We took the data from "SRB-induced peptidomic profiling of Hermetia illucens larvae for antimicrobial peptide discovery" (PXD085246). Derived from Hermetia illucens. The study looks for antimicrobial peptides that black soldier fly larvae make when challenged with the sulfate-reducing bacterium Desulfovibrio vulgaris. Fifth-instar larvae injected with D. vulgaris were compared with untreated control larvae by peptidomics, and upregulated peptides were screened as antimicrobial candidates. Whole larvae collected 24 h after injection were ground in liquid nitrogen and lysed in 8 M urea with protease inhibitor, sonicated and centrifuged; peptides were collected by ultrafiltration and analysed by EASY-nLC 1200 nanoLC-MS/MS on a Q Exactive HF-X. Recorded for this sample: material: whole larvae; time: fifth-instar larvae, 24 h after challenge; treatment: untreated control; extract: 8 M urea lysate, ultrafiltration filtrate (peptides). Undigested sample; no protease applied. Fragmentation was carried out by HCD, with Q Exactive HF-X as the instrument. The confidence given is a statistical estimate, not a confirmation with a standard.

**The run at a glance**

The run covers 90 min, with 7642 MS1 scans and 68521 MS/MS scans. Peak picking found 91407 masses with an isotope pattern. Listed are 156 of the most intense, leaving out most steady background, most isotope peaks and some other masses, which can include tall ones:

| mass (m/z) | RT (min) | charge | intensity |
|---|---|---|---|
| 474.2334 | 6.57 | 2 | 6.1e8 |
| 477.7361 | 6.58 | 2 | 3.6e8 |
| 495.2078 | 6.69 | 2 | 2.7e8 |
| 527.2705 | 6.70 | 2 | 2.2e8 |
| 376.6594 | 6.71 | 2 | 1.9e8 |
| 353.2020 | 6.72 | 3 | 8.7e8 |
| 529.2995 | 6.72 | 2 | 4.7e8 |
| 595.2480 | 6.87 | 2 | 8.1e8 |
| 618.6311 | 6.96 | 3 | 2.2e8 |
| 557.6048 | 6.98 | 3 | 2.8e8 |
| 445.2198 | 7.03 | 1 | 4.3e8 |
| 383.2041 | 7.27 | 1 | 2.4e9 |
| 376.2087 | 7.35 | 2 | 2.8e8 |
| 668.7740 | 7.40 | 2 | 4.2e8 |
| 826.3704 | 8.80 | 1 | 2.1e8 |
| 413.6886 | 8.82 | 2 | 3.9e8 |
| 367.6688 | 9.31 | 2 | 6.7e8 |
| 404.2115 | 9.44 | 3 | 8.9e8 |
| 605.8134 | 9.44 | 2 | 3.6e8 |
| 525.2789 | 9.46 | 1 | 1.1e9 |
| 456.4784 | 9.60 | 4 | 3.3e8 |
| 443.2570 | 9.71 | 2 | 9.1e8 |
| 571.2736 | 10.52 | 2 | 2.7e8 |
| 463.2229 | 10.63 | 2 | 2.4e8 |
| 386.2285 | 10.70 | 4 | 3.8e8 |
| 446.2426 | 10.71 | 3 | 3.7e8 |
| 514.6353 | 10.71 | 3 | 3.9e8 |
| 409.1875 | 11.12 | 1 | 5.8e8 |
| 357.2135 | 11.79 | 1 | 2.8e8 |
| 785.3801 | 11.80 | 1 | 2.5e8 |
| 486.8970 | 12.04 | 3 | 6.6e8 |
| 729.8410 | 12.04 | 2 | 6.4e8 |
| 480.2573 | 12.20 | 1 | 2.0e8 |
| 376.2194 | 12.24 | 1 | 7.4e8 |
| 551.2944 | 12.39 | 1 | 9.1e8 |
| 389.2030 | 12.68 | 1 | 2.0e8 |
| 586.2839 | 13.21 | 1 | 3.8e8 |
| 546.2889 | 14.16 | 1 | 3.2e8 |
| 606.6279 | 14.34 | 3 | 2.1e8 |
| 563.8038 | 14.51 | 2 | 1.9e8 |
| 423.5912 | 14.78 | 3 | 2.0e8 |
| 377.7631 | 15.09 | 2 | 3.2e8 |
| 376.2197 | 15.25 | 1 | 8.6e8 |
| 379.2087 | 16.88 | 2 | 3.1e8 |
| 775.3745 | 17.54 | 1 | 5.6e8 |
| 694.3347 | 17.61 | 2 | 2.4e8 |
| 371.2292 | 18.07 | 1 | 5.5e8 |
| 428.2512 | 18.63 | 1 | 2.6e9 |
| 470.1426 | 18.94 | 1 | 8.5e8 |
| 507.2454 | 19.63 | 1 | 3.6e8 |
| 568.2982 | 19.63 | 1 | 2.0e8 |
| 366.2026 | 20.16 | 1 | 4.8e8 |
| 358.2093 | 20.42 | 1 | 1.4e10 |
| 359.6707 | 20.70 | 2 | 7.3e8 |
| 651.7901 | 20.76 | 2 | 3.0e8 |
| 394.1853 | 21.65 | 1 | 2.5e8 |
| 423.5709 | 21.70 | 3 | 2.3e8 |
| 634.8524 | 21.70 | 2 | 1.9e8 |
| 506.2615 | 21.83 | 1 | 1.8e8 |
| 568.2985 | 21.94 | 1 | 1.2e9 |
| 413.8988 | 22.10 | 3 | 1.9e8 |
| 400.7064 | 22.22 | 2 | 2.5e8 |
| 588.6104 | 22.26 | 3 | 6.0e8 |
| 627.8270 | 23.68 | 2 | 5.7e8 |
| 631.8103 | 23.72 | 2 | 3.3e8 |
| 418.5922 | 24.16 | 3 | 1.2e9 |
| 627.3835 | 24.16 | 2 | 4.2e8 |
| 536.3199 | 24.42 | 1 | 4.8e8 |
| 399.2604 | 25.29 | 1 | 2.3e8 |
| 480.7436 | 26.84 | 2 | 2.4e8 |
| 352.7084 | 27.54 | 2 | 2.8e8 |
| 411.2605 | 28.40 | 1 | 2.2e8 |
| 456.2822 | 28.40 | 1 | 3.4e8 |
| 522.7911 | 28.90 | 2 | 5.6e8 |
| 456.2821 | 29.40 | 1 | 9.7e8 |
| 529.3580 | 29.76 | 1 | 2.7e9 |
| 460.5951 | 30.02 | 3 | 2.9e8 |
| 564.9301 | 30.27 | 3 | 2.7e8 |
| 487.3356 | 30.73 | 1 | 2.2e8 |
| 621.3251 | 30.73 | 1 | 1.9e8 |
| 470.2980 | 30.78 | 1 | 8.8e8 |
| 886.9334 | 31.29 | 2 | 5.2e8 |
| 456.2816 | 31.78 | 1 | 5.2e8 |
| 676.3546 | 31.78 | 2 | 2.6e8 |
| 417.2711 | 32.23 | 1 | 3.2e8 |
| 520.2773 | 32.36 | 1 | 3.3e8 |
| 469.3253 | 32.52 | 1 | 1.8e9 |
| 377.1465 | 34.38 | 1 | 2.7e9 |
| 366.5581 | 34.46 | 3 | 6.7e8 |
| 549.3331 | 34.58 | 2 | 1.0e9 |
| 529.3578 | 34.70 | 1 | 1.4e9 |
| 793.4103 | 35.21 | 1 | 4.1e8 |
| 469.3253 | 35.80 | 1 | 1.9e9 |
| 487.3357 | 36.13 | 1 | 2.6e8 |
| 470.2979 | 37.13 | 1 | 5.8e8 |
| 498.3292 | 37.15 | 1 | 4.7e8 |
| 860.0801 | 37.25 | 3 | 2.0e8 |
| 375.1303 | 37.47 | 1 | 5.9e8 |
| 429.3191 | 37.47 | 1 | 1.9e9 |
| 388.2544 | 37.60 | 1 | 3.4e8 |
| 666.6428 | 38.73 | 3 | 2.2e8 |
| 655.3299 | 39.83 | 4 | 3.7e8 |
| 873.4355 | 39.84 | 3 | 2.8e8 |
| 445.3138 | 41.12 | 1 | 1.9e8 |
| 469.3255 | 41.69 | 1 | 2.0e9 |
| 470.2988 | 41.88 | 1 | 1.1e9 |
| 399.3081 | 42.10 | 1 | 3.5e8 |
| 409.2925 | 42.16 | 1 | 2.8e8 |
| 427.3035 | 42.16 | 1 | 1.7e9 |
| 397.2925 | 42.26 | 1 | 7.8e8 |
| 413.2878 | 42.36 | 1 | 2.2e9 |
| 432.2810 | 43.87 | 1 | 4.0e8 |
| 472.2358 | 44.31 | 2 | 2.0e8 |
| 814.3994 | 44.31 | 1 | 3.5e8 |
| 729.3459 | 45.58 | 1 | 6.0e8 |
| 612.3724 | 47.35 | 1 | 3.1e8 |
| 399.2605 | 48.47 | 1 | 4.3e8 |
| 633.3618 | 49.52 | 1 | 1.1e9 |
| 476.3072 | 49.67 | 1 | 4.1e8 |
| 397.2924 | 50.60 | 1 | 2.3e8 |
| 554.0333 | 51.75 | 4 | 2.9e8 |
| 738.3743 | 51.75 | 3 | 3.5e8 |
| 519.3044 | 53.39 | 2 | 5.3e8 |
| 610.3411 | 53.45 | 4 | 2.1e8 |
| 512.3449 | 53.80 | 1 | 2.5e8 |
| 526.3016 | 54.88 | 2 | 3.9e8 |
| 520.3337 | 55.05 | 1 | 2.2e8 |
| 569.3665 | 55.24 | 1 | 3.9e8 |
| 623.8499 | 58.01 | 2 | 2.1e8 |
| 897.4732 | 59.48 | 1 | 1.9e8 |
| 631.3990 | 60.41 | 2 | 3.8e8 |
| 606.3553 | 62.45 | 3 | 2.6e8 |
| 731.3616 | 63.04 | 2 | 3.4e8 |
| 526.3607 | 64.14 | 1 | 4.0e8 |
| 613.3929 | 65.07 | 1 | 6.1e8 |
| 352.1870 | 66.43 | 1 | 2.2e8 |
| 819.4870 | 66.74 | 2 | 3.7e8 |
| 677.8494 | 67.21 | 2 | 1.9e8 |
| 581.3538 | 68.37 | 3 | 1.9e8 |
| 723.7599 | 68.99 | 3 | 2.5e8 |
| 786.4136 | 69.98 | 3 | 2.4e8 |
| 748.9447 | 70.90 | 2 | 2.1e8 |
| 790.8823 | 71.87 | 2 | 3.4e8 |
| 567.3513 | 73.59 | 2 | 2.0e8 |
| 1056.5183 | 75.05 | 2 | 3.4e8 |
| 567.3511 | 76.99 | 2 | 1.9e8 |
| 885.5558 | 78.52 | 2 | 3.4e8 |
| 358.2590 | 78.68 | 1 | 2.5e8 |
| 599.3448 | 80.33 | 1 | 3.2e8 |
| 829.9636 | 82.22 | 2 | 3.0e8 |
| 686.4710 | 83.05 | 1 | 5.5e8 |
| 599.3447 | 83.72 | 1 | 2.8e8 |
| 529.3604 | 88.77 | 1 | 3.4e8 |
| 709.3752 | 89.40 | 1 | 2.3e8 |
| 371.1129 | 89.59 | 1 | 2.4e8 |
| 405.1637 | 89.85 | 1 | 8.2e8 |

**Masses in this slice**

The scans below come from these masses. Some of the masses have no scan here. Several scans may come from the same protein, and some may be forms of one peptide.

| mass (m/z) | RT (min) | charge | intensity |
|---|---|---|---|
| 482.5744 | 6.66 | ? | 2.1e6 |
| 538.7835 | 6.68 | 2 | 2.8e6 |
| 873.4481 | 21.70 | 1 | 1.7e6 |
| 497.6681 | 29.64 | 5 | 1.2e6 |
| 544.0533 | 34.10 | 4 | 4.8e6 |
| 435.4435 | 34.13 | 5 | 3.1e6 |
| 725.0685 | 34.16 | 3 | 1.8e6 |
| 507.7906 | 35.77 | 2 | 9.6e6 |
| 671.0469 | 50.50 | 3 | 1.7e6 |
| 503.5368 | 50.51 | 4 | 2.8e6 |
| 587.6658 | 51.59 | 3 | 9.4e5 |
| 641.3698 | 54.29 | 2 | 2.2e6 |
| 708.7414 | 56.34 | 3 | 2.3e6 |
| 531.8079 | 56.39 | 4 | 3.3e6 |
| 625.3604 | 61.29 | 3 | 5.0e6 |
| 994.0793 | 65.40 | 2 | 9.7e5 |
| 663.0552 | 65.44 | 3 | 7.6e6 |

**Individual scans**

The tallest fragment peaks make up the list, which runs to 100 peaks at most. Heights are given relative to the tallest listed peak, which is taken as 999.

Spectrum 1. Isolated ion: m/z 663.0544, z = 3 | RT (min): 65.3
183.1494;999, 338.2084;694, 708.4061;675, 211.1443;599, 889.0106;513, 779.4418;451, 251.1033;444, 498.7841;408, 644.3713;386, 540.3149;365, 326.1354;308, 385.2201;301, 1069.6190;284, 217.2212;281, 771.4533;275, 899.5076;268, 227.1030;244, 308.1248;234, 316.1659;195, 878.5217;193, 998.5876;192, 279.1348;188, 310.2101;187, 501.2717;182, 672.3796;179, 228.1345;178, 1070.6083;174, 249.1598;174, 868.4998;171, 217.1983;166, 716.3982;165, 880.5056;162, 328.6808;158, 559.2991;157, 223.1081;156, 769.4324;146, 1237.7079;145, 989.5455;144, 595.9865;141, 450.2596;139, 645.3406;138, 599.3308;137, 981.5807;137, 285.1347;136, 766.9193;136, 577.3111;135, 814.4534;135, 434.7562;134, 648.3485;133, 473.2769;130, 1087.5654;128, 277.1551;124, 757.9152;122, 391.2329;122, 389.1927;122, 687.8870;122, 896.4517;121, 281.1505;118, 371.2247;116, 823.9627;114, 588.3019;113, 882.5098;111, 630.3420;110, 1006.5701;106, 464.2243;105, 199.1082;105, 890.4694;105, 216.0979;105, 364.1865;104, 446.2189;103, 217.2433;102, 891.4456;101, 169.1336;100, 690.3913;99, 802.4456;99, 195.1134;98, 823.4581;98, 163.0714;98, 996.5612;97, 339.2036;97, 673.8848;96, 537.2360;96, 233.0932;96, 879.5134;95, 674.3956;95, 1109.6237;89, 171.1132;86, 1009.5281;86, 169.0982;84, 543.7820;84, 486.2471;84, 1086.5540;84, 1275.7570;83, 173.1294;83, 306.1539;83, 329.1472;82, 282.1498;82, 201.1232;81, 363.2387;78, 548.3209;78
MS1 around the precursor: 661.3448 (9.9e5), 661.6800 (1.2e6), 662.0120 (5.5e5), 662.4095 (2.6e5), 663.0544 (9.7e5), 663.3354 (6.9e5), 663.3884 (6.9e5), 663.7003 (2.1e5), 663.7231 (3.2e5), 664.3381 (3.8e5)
Labelled peaks: y5 at 540.3149, y7 +PA at 708.4061, y8 +A at 779.4418, y9 +V at 878.5217, y10 +Q at 1006.5701, y13 +GLV at 1275.7570, y18^2 at 889.0106, b2 +LP at 211.1443, b6 at 599.3308, b8 +IG at 769.4324, b8^2 at 385.2201, b9 +L at 882.5098, b10 +V at 981.5807, y7-H2O at 690.3913, y10-NH3 at 989.5455, y18-NH3^2 at 880.5056, a2 at 183.1494, internal PAH at 306.1539, internal VAPA at 339.2036, internal PPGH at 389.1927, internal PAHGT at 464.2243, internal PPPGH at 486.2471, internal PPGHIG at 559.2991, internal PAHGTL at 577.3111
Interpretation: LPPPGHIGLVQVAPAHGTLL - 99%

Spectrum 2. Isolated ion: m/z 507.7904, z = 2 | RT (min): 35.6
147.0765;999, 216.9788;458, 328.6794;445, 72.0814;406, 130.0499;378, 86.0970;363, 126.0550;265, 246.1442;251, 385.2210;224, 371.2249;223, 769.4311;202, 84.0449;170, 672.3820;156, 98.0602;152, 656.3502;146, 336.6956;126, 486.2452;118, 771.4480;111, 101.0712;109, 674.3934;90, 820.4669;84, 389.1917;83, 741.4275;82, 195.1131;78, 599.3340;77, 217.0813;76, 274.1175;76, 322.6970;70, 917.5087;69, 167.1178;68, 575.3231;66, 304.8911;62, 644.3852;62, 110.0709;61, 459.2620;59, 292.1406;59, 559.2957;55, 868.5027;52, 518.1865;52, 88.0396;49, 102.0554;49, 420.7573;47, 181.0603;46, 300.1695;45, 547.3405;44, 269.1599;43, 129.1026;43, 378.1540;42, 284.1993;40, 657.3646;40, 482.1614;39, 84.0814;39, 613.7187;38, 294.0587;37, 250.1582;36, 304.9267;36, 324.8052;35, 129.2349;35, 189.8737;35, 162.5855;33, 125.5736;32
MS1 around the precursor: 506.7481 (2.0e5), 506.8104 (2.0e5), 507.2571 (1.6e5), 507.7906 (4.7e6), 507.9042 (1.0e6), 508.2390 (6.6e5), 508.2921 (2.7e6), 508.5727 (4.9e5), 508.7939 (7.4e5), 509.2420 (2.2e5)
Labelled peaks: y1 +Q at 147.0765, y2 +V at 246.1442, y8 at 820.4669, y9^2 +P at 459.2620, b2 +PP at 195.1131, b5 +PGH at 486.2452, b6 +I at 599.3340, b6^2 at 300.1695, b7 +G at 656.3502, b7^2 at 328.6794, b8 +L at 769.4311, b8^2 at 385.2210, b9 +V at 868.5027, y1-NH3 at 130.0499, a2 at 167.1178, internal PGH at 292.1406, internal PPGH at 389.1917, internal PPGHIG at 559.2957, imm V at 72.0814, imm Q-NH3 at 84.0449, imm L/I at 86.0970, imm Q at 101.0712, imm H at 110.0709
Interpretation: PPPGHIGLVQ - 99%

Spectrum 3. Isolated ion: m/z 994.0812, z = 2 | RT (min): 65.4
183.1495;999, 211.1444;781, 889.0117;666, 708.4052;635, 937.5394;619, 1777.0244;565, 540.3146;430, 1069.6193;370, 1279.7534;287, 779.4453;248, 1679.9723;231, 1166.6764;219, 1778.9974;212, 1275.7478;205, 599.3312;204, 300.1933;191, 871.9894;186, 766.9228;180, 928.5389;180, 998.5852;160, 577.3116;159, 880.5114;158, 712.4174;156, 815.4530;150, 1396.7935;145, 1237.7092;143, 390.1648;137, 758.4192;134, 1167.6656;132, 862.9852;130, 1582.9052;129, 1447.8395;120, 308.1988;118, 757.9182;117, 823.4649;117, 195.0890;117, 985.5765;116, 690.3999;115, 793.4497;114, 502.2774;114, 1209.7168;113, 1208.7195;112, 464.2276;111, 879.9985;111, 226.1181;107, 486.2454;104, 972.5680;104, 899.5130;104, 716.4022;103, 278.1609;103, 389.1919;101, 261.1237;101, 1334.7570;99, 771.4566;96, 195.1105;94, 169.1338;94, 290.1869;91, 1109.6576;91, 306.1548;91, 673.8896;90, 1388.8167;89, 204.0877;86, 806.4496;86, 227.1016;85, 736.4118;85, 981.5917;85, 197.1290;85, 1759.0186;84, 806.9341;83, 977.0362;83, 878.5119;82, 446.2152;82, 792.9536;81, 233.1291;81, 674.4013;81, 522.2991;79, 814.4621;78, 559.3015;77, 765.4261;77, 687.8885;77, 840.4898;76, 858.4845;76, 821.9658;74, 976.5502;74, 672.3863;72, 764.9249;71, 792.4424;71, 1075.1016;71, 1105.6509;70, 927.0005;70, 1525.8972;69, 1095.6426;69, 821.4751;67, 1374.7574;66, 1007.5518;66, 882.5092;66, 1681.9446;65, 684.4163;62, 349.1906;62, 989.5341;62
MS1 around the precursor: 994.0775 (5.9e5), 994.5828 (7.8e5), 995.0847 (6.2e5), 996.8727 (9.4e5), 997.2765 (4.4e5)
Same neutral mass as scan 1, at another charge and at about the same time. The peaks in common include scan 1's b9, b10, y5, y7, y8, y9, y13 and y18^2.
Labelled peaks: y5 at 540.3146, y7 +PA at 708.4052, y8 +A at 779.4453, y9 +V at 878.5119, y11 +VQ at 1105.6509, y13 +GL at 1275.7478, y14 +I at 1388.8167, y15 +H at 1525.8972, y16 +G at 1582.9052, y17 +P at 1679.9723, y17^2 at 840.4898, y18 +P at 1777.0244, y18^2 at 889.0117, y19^2 +P at 937.5394, b2 +LP at 211.1444, b3 +P at 308.1988, b6 +PGH at 599.3312, b7 +I at 712.4174, b9 +GL at 882.5092, b10 +V at 981.5917, b11 +Q at 1109.6576, b12 +V at 1208.7195, b13 +A at 1279.7534, b15 +PA at 1447.8395, b16^2 +H at 792.9536, b17^2 +G at 821.4751, b18^2 +T at 871.9894, b19^2 +L at 928.5389, y5-H2O at 522.2991, y7-H2O at 690.3999, y10-NH3 at 989.5341, y18-H2O at 1759.0186, y18-H2O^2 at 879.9985, y18-NH3^2 at 880.5114, b3-H2O at 290.1869, b18-H2O^2 at 862.9852, a2 at 183.1495, prec-NH3^2 at 985.5765, internal GH at 195.0890, internal PAH at 306.1548, internal PPPG at 349.1906, internal PPGH at 389.1919, internal PAHGT at 464.2276, internal PPPGH at 486.2454, internal PPGHI at 502.2774, internal PPGHIG at 559.3015, internal PAHGTL at 577.3116, b16^2 13C at 793.4497, b12 13C at 1209.7168
Interpretation: LPPPGHIGLVQVAPAHGTLL - 99%

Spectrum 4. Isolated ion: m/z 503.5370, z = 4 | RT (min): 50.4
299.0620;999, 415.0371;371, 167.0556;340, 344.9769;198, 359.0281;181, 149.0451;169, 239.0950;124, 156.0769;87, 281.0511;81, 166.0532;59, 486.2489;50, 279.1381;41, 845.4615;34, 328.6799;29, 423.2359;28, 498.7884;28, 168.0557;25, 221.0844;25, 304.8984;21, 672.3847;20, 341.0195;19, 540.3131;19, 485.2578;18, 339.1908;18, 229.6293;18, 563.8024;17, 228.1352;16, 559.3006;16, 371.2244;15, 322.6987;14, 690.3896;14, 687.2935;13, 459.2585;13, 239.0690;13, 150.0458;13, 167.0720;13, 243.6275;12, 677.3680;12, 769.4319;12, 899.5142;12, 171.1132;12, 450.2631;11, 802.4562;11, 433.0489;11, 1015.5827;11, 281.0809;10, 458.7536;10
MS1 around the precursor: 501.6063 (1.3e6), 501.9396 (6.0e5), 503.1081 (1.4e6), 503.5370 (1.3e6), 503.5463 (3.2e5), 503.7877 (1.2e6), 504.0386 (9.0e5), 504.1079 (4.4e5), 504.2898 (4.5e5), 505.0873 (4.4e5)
Against scan 2, the neutral mass is about 996.55 Da heavier. The peaks in common include scan 2's b5, b7^2 and b8.
Labelled peaks: y1 +H at 156.0769, y5 at 540.3131, y6 +H at 677.3680, y6^2 at 339.1908, y8 +PA at 845.4615, y8^2 at 423.2359, y9^2 +A at 458.7536, y10 +V at 1015.5827, b5 at 486.2489, b5^2 at 243.6275, b7^2 +IG at 328.6799, b8 +L at 769.4319, b10^2 +VQ at 498.7884, y11-NH3^2 at 563.8024
Interpretation: PPPGHIGLVQVAPAHGTLLH - 90%

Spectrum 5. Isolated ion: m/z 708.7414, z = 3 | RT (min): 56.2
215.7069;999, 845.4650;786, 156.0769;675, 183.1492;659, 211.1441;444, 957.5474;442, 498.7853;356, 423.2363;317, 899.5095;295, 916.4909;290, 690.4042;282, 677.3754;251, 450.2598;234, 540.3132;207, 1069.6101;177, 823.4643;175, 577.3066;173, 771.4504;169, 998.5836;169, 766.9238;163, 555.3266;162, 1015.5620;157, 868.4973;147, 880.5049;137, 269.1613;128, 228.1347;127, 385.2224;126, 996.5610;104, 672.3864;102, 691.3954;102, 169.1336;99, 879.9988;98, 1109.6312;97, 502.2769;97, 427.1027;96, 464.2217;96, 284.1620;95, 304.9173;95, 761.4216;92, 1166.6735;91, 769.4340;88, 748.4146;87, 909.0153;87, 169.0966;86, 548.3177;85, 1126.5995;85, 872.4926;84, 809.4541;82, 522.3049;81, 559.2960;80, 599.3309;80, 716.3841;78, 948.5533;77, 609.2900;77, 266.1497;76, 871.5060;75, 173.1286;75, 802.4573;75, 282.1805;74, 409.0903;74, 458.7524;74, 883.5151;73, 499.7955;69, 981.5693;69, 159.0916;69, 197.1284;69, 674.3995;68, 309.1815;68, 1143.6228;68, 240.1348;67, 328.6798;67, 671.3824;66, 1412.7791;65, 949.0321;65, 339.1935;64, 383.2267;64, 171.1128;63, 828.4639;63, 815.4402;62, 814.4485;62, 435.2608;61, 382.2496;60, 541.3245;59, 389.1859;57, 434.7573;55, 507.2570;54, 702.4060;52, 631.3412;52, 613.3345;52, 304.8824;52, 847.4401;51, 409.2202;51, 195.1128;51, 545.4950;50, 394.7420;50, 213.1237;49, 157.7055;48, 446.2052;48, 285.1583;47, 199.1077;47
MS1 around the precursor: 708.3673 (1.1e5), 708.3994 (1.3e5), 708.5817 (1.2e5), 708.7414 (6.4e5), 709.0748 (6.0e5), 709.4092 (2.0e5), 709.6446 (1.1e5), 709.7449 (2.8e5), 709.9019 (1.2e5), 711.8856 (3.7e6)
Compared with scan 4, this peptide measures about 113.08 Da heavier. The peaks in common include scan 4's y1, y5, y6, y6^2, y8, y8^2, y9^2 and y10. Shifted by that mass, divided by the ion's charge: scan 4's b5 to 599.3309 (b6 here), b7^2 to 385.2224 (b8^2 here), b10^2 to 555.3266 (b11^2 here).
Labelled peaks: y1 +H at 156.0769, y2 +L at 269.1613, y3 +L at 382.2496, y5 +GT at 540.3132, y6 +H at 677.3754, y6^2 at 339.1935, y7 +A at 748.4146, y8 +P at 845.4650, y8^2 at 423.2363, y9 +A at 916.4909, y9^2 at 458.7524, y10 +V at 1015.5620, y11 +Q at 1143.6228, y14 +GLV at 1412.7791, y18^2 at 909.0153, y19^2 +P at 957.5474, b2 +LP at 211.1441, b6 at 599.3309, b8 +IG at 769.4340, b8^2 at 385.2224, b11 +LVQ at 1109.6312, b11^2 at 555.3266, y5-H2O at 522.3049, y11-NH3 at 1126.5995, y12-NH3^2 at 613.3345, y16-NH3^2 at 823.4643, y19-NH3^2 at 949.0321, a2 at 183.1492, internal AP at 169.0966, internal IG at 171.1128, internal PP at 195.1128, internal VQ at 228.1347, internal APA at 240.1348, internal HGTL at 409.2202, internal PPGHI at 502.2769, internal PPGHIG at 559.2960, internal PAHGTL at 577.3066
Interpretation: LPPPGHIGLVQVAPAHGTLLH - 95%

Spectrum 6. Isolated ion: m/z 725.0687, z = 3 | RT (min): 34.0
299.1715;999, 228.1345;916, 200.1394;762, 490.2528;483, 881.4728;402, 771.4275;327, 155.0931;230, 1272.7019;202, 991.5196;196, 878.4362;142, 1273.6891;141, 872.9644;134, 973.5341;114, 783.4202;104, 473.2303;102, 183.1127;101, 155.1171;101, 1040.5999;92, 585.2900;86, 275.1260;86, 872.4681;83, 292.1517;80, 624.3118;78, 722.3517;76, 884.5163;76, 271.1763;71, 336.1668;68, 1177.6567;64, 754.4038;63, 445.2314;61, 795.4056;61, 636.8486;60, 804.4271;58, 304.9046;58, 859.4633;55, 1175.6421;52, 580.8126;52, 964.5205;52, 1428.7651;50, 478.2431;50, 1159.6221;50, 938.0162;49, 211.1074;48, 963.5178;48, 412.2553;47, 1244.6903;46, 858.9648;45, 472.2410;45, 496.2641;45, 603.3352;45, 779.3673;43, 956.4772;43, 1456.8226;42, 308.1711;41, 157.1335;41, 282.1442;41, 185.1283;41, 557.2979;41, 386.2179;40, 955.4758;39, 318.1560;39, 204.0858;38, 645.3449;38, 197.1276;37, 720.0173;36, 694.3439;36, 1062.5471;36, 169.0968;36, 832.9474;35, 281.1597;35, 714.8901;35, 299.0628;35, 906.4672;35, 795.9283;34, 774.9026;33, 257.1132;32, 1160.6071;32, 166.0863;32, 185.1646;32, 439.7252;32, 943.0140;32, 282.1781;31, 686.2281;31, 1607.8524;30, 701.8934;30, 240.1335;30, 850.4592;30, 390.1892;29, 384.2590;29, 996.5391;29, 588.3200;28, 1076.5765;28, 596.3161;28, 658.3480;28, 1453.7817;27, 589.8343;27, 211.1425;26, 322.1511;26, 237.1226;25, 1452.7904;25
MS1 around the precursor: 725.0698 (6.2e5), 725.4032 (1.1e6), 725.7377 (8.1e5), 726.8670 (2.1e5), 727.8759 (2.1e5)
Labelled peaks: y1 +H-(amid) at 155.0931, y2 +H at 292.1517, y4 +PT at 490.2528, y5 +I at 603.3352, y7 +PA at 771.4275, y7^2 at 386.2179, y8 +L at 884.5163, y10 +GV at 1040.5999, y11 +H at 1177.6567, y14 +GGH at 1428.7651, y14^2 at 714.8901, y15^2 +H at 783.4202, y16^2 +V at 832.9474, y17^2 +P at 881.4728, y18^2 +I at 938.0162, y19^2 +A at 973.5341, b2 +NI at 228.1345, b3 +A at 299.1715, b4 +I at 412.2553, b10 at 996.5391, b13^2 +HGV at 645.3449, b14^2 +L at 701.8934, y4-H2O at 472.2410, y17-H2O^2 at 872.4681, y19-H2O^2 at 964.5205, b2-NH3 at 211.1074, b3-H2O at 281.1597, b3-NH3 at 282.1442, a2 at 200.1394, a3 at 271.1763, a4 at 384.2590, internal IA-CO at 157.1335, internal PA at 169.0968, internal IA at 185.1283, internal PV at 197.1276, internal IP at 211.1425, internal HH at 275.1260, internal PTH-H2O at 318.1560, internal PTH at 336.1668, internal PVHGGH at 585.2900, y17-H2O^2 13C at 872.9644
Interpretation: NIAIPVHGGHHGVLPAIPTHH-(amid) - 99%

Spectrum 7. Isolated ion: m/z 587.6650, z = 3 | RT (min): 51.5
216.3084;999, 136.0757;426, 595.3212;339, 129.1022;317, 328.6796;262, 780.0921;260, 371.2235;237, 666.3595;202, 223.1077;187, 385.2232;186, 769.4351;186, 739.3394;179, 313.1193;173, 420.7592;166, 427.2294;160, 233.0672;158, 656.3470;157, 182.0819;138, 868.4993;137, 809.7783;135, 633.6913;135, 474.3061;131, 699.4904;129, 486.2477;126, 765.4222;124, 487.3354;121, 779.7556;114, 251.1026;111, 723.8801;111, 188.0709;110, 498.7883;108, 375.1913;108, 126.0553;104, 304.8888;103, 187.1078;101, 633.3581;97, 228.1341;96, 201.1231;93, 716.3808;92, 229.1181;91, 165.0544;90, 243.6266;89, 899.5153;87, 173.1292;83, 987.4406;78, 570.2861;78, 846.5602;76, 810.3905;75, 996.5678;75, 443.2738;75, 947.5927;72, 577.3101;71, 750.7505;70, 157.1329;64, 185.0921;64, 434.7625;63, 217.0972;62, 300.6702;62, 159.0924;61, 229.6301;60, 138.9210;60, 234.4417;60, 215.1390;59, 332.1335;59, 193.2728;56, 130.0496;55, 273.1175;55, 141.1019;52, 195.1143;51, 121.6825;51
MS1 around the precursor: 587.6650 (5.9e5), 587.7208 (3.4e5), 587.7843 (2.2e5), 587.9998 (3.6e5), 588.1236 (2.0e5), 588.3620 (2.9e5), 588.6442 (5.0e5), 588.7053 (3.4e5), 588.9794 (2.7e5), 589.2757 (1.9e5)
Compared with scan 4, this peptide measures about 250.15 Da lighter. Recurring here: scan 4's b5, b5^2, b7^2, b8 and b10^2. Shifted by that mass: scan 4's y6 to 427.2294 (y4 here), y8 to 595.3212 (y6 here), y10 to 765.4222 (y8 here).
Labelled peaks: y4 at 427.2294, y6 +PA at 595.3212, y7 +A at 666.3595, y8 +V at 765.4222, b2 +PP at 195.1143, b5 +PGH at 486.2477, b5^2 at 243.6266, b7 +IG at 656.3470, b7^2 at 328.6796, b8 +L at 769.4351, b8^2 at 385.2232, b9 +V at 868.4993, b9^2 at 434.7625, b10 +Q at 996.5678, b10^2 at 498.7883, y2-H2O at 215.1390, y6-H2O at 577.3101
Interpretation: PPPGHIGLVQVAPAHGTL - 99%

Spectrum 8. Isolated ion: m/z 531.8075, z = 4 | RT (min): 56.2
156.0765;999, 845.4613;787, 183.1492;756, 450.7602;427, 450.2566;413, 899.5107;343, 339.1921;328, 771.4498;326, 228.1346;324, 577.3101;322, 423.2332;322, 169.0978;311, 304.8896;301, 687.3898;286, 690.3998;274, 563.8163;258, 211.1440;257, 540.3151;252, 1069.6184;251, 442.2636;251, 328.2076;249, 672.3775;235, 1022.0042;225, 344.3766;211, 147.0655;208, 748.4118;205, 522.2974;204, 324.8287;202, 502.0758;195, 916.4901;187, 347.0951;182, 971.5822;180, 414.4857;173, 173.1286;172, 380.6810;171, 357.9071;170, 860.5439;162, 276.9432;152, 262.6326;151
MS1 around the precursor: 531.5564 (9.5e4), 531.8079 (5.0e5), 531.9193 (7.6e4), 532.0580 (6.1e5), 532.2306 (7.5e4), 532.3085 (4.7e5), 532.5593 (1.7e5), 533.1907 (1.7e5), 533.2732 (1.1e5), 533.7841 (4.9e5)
Same neutral mass as scan 5, in a different charge state and at about the same time. Recurring here: that scan's b2, y1, y5, y6^2, y7, y8, y8^2 and y9.
Labelled peaks: y1 +H at 156.0765, y5 at 540.3151, y6^2 +H at 339.1921, y7 +A at 748.4118, y8 +P at 845.4613, y8^2 at 423.2332, y9 +A at 916.4901, b2 +LP at 211.1440, y5-H2O at 522.2974, a2 at 183.1492, internal PAHGTL at 577.3101
Interpretation: LPPPGHIGLVQVAPAHGTLLH - 90%

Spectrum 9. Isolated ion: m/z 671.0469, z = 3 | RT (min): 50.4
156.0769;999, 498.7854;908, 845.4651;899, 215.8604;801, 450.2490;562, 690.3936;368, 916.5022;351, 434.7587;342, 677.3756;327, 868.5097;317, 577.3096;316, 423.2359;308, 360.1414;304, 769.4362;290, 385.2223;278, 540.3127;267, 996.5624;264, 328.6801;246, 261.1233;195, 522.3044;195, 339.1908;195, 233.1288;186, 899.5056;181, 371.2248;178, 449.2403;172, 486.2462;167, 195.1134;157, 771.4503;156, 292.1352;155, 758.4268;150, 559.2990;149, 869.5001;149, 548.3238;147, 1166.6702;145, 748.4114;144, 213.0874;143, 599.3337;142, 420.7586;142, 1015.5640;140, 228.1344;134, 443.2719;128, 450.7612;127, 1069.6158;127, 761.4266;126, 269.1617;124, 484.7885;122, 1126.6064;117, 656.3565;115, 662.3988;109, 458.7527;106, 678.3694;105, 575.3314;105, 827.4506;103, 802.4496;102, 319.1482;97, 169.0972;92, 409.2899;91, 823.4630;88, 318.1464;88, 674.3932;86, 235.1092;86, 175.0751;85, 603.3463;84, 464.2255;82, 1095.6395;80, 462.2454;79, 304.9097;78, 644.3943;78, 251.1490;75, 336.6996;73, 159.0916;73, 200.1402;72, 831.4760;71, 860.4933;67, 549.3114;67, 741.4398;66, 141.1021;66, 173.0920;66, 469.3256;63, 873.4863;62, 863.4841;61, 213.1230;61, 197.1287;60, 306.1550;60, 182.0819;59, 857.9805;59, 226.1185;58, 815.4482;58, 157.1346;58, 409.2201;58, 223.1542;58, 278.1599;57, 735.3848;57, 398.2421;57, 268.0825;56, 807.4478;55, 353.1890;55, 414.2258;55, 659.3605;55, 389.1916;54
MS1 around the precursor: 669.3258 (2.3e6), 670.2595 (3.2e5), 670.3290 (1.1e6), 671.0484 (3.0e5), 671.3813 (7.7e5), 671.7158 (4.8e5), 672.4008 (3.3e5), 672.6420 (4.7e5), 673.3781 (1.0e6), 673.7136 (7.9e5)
Same neutral mass as scan 4, at another charge and at about the same time. Shared peaks include scan 4's y1, y5, y6, y6^2, y8, y8^2, y9^2 and y10.
Labelled peaks: y1 +H at 156.0769, y2 +L at 269.1617, y5 +GTL at 540.3127, y6 +H at 677.3756, y6^2 at 339.1908, y7 +A at 748.4114, y8 +P at 845.4651, y8^2 at 423.2359, y9 +A at 916.5022, y9^2 at 458.7527, y10 +V at 1015.5640, y17^2 at 860.4933, b2 +PP at 195.1134, b5 +PGH at 486.2462, b6 +I at 599.3337, b7 +G at 656.3565, b7^2 at 328.6801, b8 +L at 769.4362, b8^2 at 385.2223, b9 +V at 868.5097, b9^2 at 434.7587, b10 +Q at 996.5624, b10^2 at 498.7854, b11 +V at 1095.6395, b11^2 at 548.3238, b12 +A at 1166.6702, b17^2 at 815.4482, y2-H2O at 251.1490, y5-H2O at 522.3044, y6-H2O at 659.3605, y8-H2O at 827.4506, y8-H2O^2 at 414.2258, y11-NH3 at 1126.6064, y16-NH3^2 at 823.4630, b12-NH3^2 at 575.3314, b18-NH3^2 at 863.4841, a8 at 741.4398, internal AP-CO at 141.1021, internal AP at 169.0972, internal VQ-CO at 200.1402, internal VQ at 228.1344, internal PAH at 306.1550, internal PPGH at 389.1916, internal GLVQ at 398.2421, internal HGTL at 409.2201, internal PGHIG at 462.2454, internal PAHGT at 464.2255, internal PPGHIG at 559.2990, internal PAHGTL at 577.3096
Interpretation: PPPGHIGLVQVAPAHGTLLH - 99%

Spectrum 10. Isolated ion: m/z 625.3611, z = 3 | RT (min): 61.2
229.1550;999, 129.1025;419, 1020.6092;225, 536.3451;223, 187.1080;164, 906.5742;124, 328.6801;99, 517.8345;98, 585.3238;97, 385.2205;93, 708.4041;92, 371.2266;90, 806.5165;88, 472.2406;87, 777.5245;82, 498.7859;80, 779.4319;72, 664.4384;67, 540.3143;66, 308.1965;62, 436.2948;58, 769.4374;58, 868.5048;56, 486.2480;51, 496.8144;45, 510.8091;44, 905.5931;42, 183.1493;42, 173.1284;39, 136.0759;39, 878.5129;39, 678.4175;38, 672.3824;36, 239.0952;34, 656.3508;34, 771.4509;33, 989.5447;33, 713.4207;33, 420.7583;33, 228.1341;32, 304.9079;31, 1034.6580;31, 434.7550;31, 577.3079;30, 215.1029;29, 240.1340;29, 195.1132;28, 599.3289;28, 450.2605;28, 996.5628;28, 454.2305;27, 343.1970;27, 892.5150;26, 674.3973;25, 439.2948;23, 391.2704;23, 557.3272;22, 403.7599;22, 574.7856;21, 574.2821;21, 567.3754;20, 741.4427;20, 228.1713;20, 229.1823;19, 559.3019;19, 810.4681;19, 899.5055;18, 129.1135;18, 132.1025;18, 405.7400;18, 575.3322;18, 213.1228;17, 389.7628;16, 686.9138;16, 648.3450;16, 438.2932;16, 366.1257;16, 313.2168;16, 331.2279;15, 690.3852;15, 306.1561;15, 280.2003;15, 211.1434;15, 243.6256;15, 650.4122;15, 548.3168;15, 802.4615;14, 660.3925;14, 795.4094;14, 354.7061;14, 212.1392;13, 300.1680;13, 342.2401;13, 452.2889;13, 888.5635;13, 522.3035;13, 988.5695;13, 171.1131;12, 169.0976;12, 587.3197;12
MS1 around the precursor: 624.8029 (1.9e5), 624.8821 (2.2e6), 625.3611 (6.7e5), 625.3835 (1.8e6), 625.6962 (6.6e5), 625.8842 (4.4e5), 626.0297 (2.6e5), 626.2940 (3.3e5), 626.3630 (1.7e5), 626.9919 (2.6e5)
Against scan 1, the neutral mass is about 113.08 Da lighter. Recurring here: scan 1's y5, y7, y8 and y9. Moved by the same mass, divided by the ion's charge: scan 1's b6 to 486.2480 (b5 here), b8 to 656.3508 (b7 here), b8^2 to 328.6801 (b7^2 here), b9 to 769.4374 (b8 here), b10 to 868.5048 (b9 here).
Labelled peaks: y1 +L at 132.1025, y5 at 540.3143, y7 +PA at 708.4041, y7^2 at 354.7061, y8 +A at 779.4319, y9 +V at 878.5129, b2 +PP at 195.1132, b5 +PGH at 486.2480, b5^2 at 243.6256, b6 +I at 599.3289, b6^2 at 300.1680, b7 +G at 656.3508, b7^2 at 328.6801, b8 +L at 769.4374, b8^2 at 385.2205, b9 +V at 868.5048, b9^2 at 434.7550, b10 +Q at 996.5628, b10^2 at 498.7859, b11^2 +V at 548.3168, y5-H2O at 522.3035, y7-H2O at 690.3852, y10-H2O at 988.5695, y10-NH3 at 989.5447, b12-NH3^2 at 575.3322, a8 at 741.4427
Interpretation: PPPGHIGLVQVAPAHGTLL - 99%

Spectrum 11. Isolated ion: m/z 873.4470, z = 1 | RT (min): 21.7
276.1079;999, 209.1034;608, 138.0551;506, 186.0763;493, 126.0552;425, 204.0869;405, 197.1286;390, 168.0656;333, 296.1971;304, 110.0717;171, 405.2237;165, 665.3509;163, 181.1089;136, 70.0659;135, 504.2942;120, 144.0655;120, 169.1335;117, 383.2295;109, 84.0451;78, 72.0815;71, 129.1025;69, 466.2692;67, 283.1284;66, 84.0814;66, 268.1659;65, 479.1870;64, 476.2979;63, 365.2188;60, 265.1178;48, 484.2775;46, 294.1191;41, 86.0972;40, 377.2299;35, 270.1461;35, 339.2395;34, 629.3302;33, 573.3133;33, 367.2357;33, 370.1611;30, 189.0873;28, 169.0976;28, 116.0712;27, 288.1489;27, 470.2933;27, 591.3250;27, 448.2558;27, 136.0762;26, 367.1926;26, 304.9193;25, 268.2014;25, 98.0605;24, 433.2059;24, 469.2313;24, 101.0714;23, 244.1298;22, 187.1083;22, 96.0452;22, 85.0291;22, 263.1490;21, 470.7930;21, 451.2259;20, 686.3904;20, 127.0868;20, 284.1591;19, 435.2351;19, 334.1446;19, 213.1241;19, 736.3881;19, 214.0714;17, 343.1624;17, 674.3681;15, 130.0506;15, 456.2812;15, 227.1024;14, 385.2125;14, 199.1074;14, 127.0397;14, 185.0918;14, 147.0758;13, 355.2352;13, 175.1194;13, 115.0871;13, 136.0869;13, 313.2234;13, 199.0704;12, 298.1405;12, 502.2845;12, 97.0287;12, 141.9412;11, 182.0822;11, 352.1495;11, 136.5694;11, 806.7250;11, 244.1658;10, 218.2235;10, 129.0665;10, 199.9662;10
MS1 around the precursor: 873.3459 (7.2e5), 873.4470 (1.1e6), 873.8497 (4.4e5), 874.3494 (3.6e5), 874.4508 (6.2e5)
Labelled peaks: y1 +Y at 182.0822, y2 +T at 283.1284, y3 +S at 370.1611, y4 +V at 469.2313, y6 +PV at 665.3509, y7 +A at 736.3881, b2 +HA at 209.1034, b4 +PV at 405.2237, b5 +V at 504.2942, b6 +S at 591.3250, y2-H2O at 265.1178, y3-H2O at 352.1495, b6-H2O at 573.3133, b7-H2O at 674.3681, a2 at 181.1089, a4 at 377.2299, a5 at 476.2979, internal APV at 268.1659, internal PVV at 296.1971, internal APVV at 367.2357, internal PVVS at 383.2295, internal PVVST at 484.2775, imm P at 70.0659, imm V at 72.0815, imm H at 110.0717, imm Y at 136.0762
Interpretation: HAPVVSTY - 99%

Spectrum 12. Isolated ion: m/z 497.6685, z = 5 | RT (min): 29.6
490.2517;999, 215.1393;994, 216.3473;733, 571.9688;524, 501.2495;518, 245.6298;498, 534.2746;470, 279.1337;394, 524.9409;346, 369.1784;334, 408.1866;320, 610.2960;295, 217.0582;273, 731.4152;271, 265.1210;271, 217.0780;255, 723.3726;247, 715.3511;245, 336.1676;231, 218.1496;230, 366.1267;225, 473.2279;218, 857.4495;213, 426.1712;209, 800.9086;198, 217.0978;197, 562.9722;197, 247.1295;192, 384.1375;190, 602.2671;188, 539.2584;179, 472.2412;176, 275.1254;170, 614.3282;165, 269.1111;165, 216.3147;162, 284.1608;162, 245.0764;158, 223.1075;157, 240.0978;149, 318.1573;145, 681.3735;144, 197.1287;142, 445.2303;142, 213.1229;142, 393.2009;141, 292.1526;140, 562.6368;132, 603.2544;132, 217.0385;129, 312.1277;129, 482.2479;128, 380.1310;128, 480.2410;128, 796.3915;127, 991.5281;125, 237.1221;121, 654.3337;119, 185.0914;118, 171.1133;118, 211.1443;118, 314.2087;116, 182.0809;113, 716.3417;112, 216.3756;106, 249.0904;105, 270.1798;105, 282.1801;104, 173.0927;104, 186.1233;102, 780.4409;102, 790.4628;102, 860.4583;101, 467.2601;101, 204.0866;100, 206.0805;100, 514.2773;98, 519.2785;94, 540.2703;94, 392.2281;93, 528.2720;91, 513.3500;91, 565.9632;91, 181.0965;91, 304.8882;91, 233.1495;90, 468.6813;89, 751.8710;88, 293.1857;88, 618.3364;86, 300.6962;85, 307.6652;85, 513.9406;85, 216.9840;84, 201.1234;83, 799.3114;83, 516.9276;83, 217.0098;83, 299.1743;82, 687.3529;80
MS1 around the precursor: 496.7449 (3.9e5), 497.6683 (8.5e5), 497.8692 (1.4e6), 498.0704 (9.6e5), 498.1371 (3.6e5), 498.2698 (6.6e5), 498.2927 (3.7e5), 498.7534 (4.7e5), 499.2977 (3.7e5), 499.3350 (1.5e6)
Relative to scan 6, the neutral mass is about 311.12 Da heavier. Shared peaks include that scan's y2 and y4. Shifted by that mass, divided by the ion's charge: that scan's b2 to 539.2584 (b5 here), b3 to 610.2960 (b6 here), b4 to 723.3726 (b7 here), b13^2 to 800.9086 (b16^2 here), b14^2 to 857.4495 (b17^2 here).
Labelled peaks: y2 +HH-(amid) at 292.1526, y3 +T at 393.2009, y4 +P at 490.2517, y4^2 at 245.6298, b3 +SSH at 312.1277, b4 +N at 426.1712, b5 +I at 539.2584, b6 +A at 610.2960, b7 +I at 723.3726, b13^2 at 654.3337, b14^3 +H at 482.2479, b15^3 +G at 501.2495, b16^2 +V at 800.9086, b16^3 at 534.2746, b17^2 +L at 857.4495, b17^3 at 571.9688, y4-H2O at 472.2412, internal GVL at 270.1798, internal AIP at 282.1801, internal PTH-H2O at 318.1573, internal PTH at 336.1676
Interpretation: SSHNIAIPVHGGHHGVLPAIPTHH-(amid) - 99%

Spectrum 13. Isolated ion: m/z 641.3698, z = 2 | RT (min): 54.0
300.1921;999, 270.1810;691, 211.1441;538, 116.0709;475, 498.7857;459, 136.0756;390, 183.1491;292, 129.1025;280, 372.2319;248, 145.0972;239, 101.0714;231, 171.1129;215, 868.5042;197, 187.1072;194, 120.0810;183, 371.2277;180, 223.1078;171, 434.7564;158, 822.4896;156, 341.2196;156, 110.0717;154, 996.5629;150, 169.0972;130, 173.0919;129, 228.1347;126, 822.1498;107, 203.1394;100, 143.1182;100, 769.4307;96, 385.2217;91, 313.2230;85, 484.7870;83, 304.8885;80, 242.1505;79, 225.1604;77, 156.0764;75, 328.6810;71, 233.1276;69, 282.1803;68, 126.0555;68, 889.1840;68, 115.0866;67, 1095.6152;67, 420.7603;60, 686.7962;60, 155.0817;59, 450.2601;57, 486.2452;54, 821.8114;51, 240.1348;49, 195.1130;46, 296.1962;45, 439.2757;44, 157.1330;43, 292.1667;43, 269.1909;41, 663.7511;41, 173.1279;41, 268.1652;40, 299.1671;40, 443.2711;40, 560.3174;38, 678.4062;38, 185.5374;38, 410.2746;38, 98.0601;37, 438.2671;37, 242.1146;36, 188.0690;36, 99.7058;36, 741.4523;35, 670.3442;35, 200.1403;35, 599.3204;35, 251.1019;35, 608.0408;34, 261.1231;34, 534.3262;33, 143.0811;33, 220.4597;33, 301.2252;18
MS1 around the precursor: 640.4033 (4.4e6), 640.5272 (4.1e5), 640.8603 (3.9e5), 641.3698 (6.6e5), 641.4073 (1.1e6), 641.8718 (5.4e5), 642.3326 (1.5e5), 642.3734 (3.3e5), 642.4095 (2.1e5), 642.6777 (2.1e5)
Against scan 2, this peptide measures about 267.16 Da heavier. The peaks in common include that scan's b2, b5, b7^2, b8, b8^2 and b9.
Labelled peaks: y1 +P at 116.0709, y2 +A at 187.1072, b2 +PP at 195.1130, b3 +P at 292.1667, b5 +GH at 486.2452, b7^2 +IG at 328.6810, b8 +L at 769.4307, b8^2 at 385.2217, b9 +V at 868.5042, b9^2 at 434.7564, b10 +Q at 996.5629, b10^2 at 498.7857, y1-H2O at 98.0601, y2-H2O at 169.0972, y3-H2O at 268.1652, internal GLV at 270.1810, internal LVQ at 341.2196, imm Q at 101.0714, imm H at 110.0717
Interpretation: PPPGHIGLVQVAP - 99%

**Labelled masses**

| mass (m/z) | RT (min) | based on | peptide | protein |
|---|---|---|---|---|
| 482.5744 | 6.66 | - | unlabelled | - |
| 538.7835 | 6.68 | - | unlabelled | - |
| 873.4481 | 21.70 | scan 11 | HAPVVSTY | Uncharacterized protein (A0A7R8UHT4) |
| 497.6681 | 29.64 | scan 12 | SSHNIAIPVHGGHHGVLPAIPTHH-(amid) | Uncharacterized protein (A0A7R8UJ14) |
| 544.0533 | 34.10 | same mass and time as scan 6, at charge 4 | NIAIPVHGGHHGVLPAIPTHH-(amid) | Uncharacterized protein (A0A7R8UJ14) |
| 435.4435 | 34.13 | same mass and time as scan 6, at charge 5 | NIAIPVHGGHHGVLPAIPTHH-(amid) | Uncharacterized protein (A0A7R8UJ14) |
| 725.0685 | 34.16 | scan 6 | NIAIPVHGGHHGVLPAIPTHH-(amid) | Uncharacterized protein (A0A7R8UJ14) |
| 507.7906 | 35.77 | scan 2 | PPPGHIGLVQ | Uncharacterized protein (A0A7R8UJ14) |
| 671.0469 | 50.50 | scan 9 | PPPGHIGLVQVAPAHGTLLH | Uncharacterized protein (A0A7R8UJ14) |
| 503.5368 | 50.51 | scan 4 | PPPGHIGLVQVAPAHGTLLH | Uncharacterized protein (A0A7R8UJ14) |
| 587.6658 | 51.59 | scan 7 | PPPGHIGLVQVAPAHGTL | Uncharacterized protein (A0A7R8UJ14) |
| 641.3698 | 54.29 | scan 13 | PPPGHIGLVQVAP | Uncharacterized protein (A0A7R8UJ14) |
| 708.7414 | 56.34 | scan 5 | LPPPGHIGLVQVAPAHGTLLH | Uncharacterized protein (A0A7R8UJ14) |
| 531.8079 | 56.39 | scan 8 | LPPPGHIGLVQVAPAHGTLLH | Uncharacterized protein (A0A7R8UJ14) |
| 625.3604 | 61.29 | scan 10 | PPPGHIGLVQVAPAHGTLL | Uncharacterized protein (A0A7R8UJ14) |
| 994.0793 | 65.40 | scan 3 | LPPPGHIGLVQVAPAHGTLL | Uncharacterized protein (A0A7R8UJ14) |
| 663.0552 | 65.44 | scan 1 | LPPPGHIGLVQVAPAHGTLL | Uncharacterized protein (A0A7R8UJ14) |

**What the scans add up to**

- Scans 1, 2, 3, 4, 5, 6, 7, 8, 9, 10, 12 and 13: 9 peptides of Uncharacterized protein (HERILL_LOCUS4053, A0A7R8UJ14). These scans cover residues 17-37 and 79-102 of its 104 residues.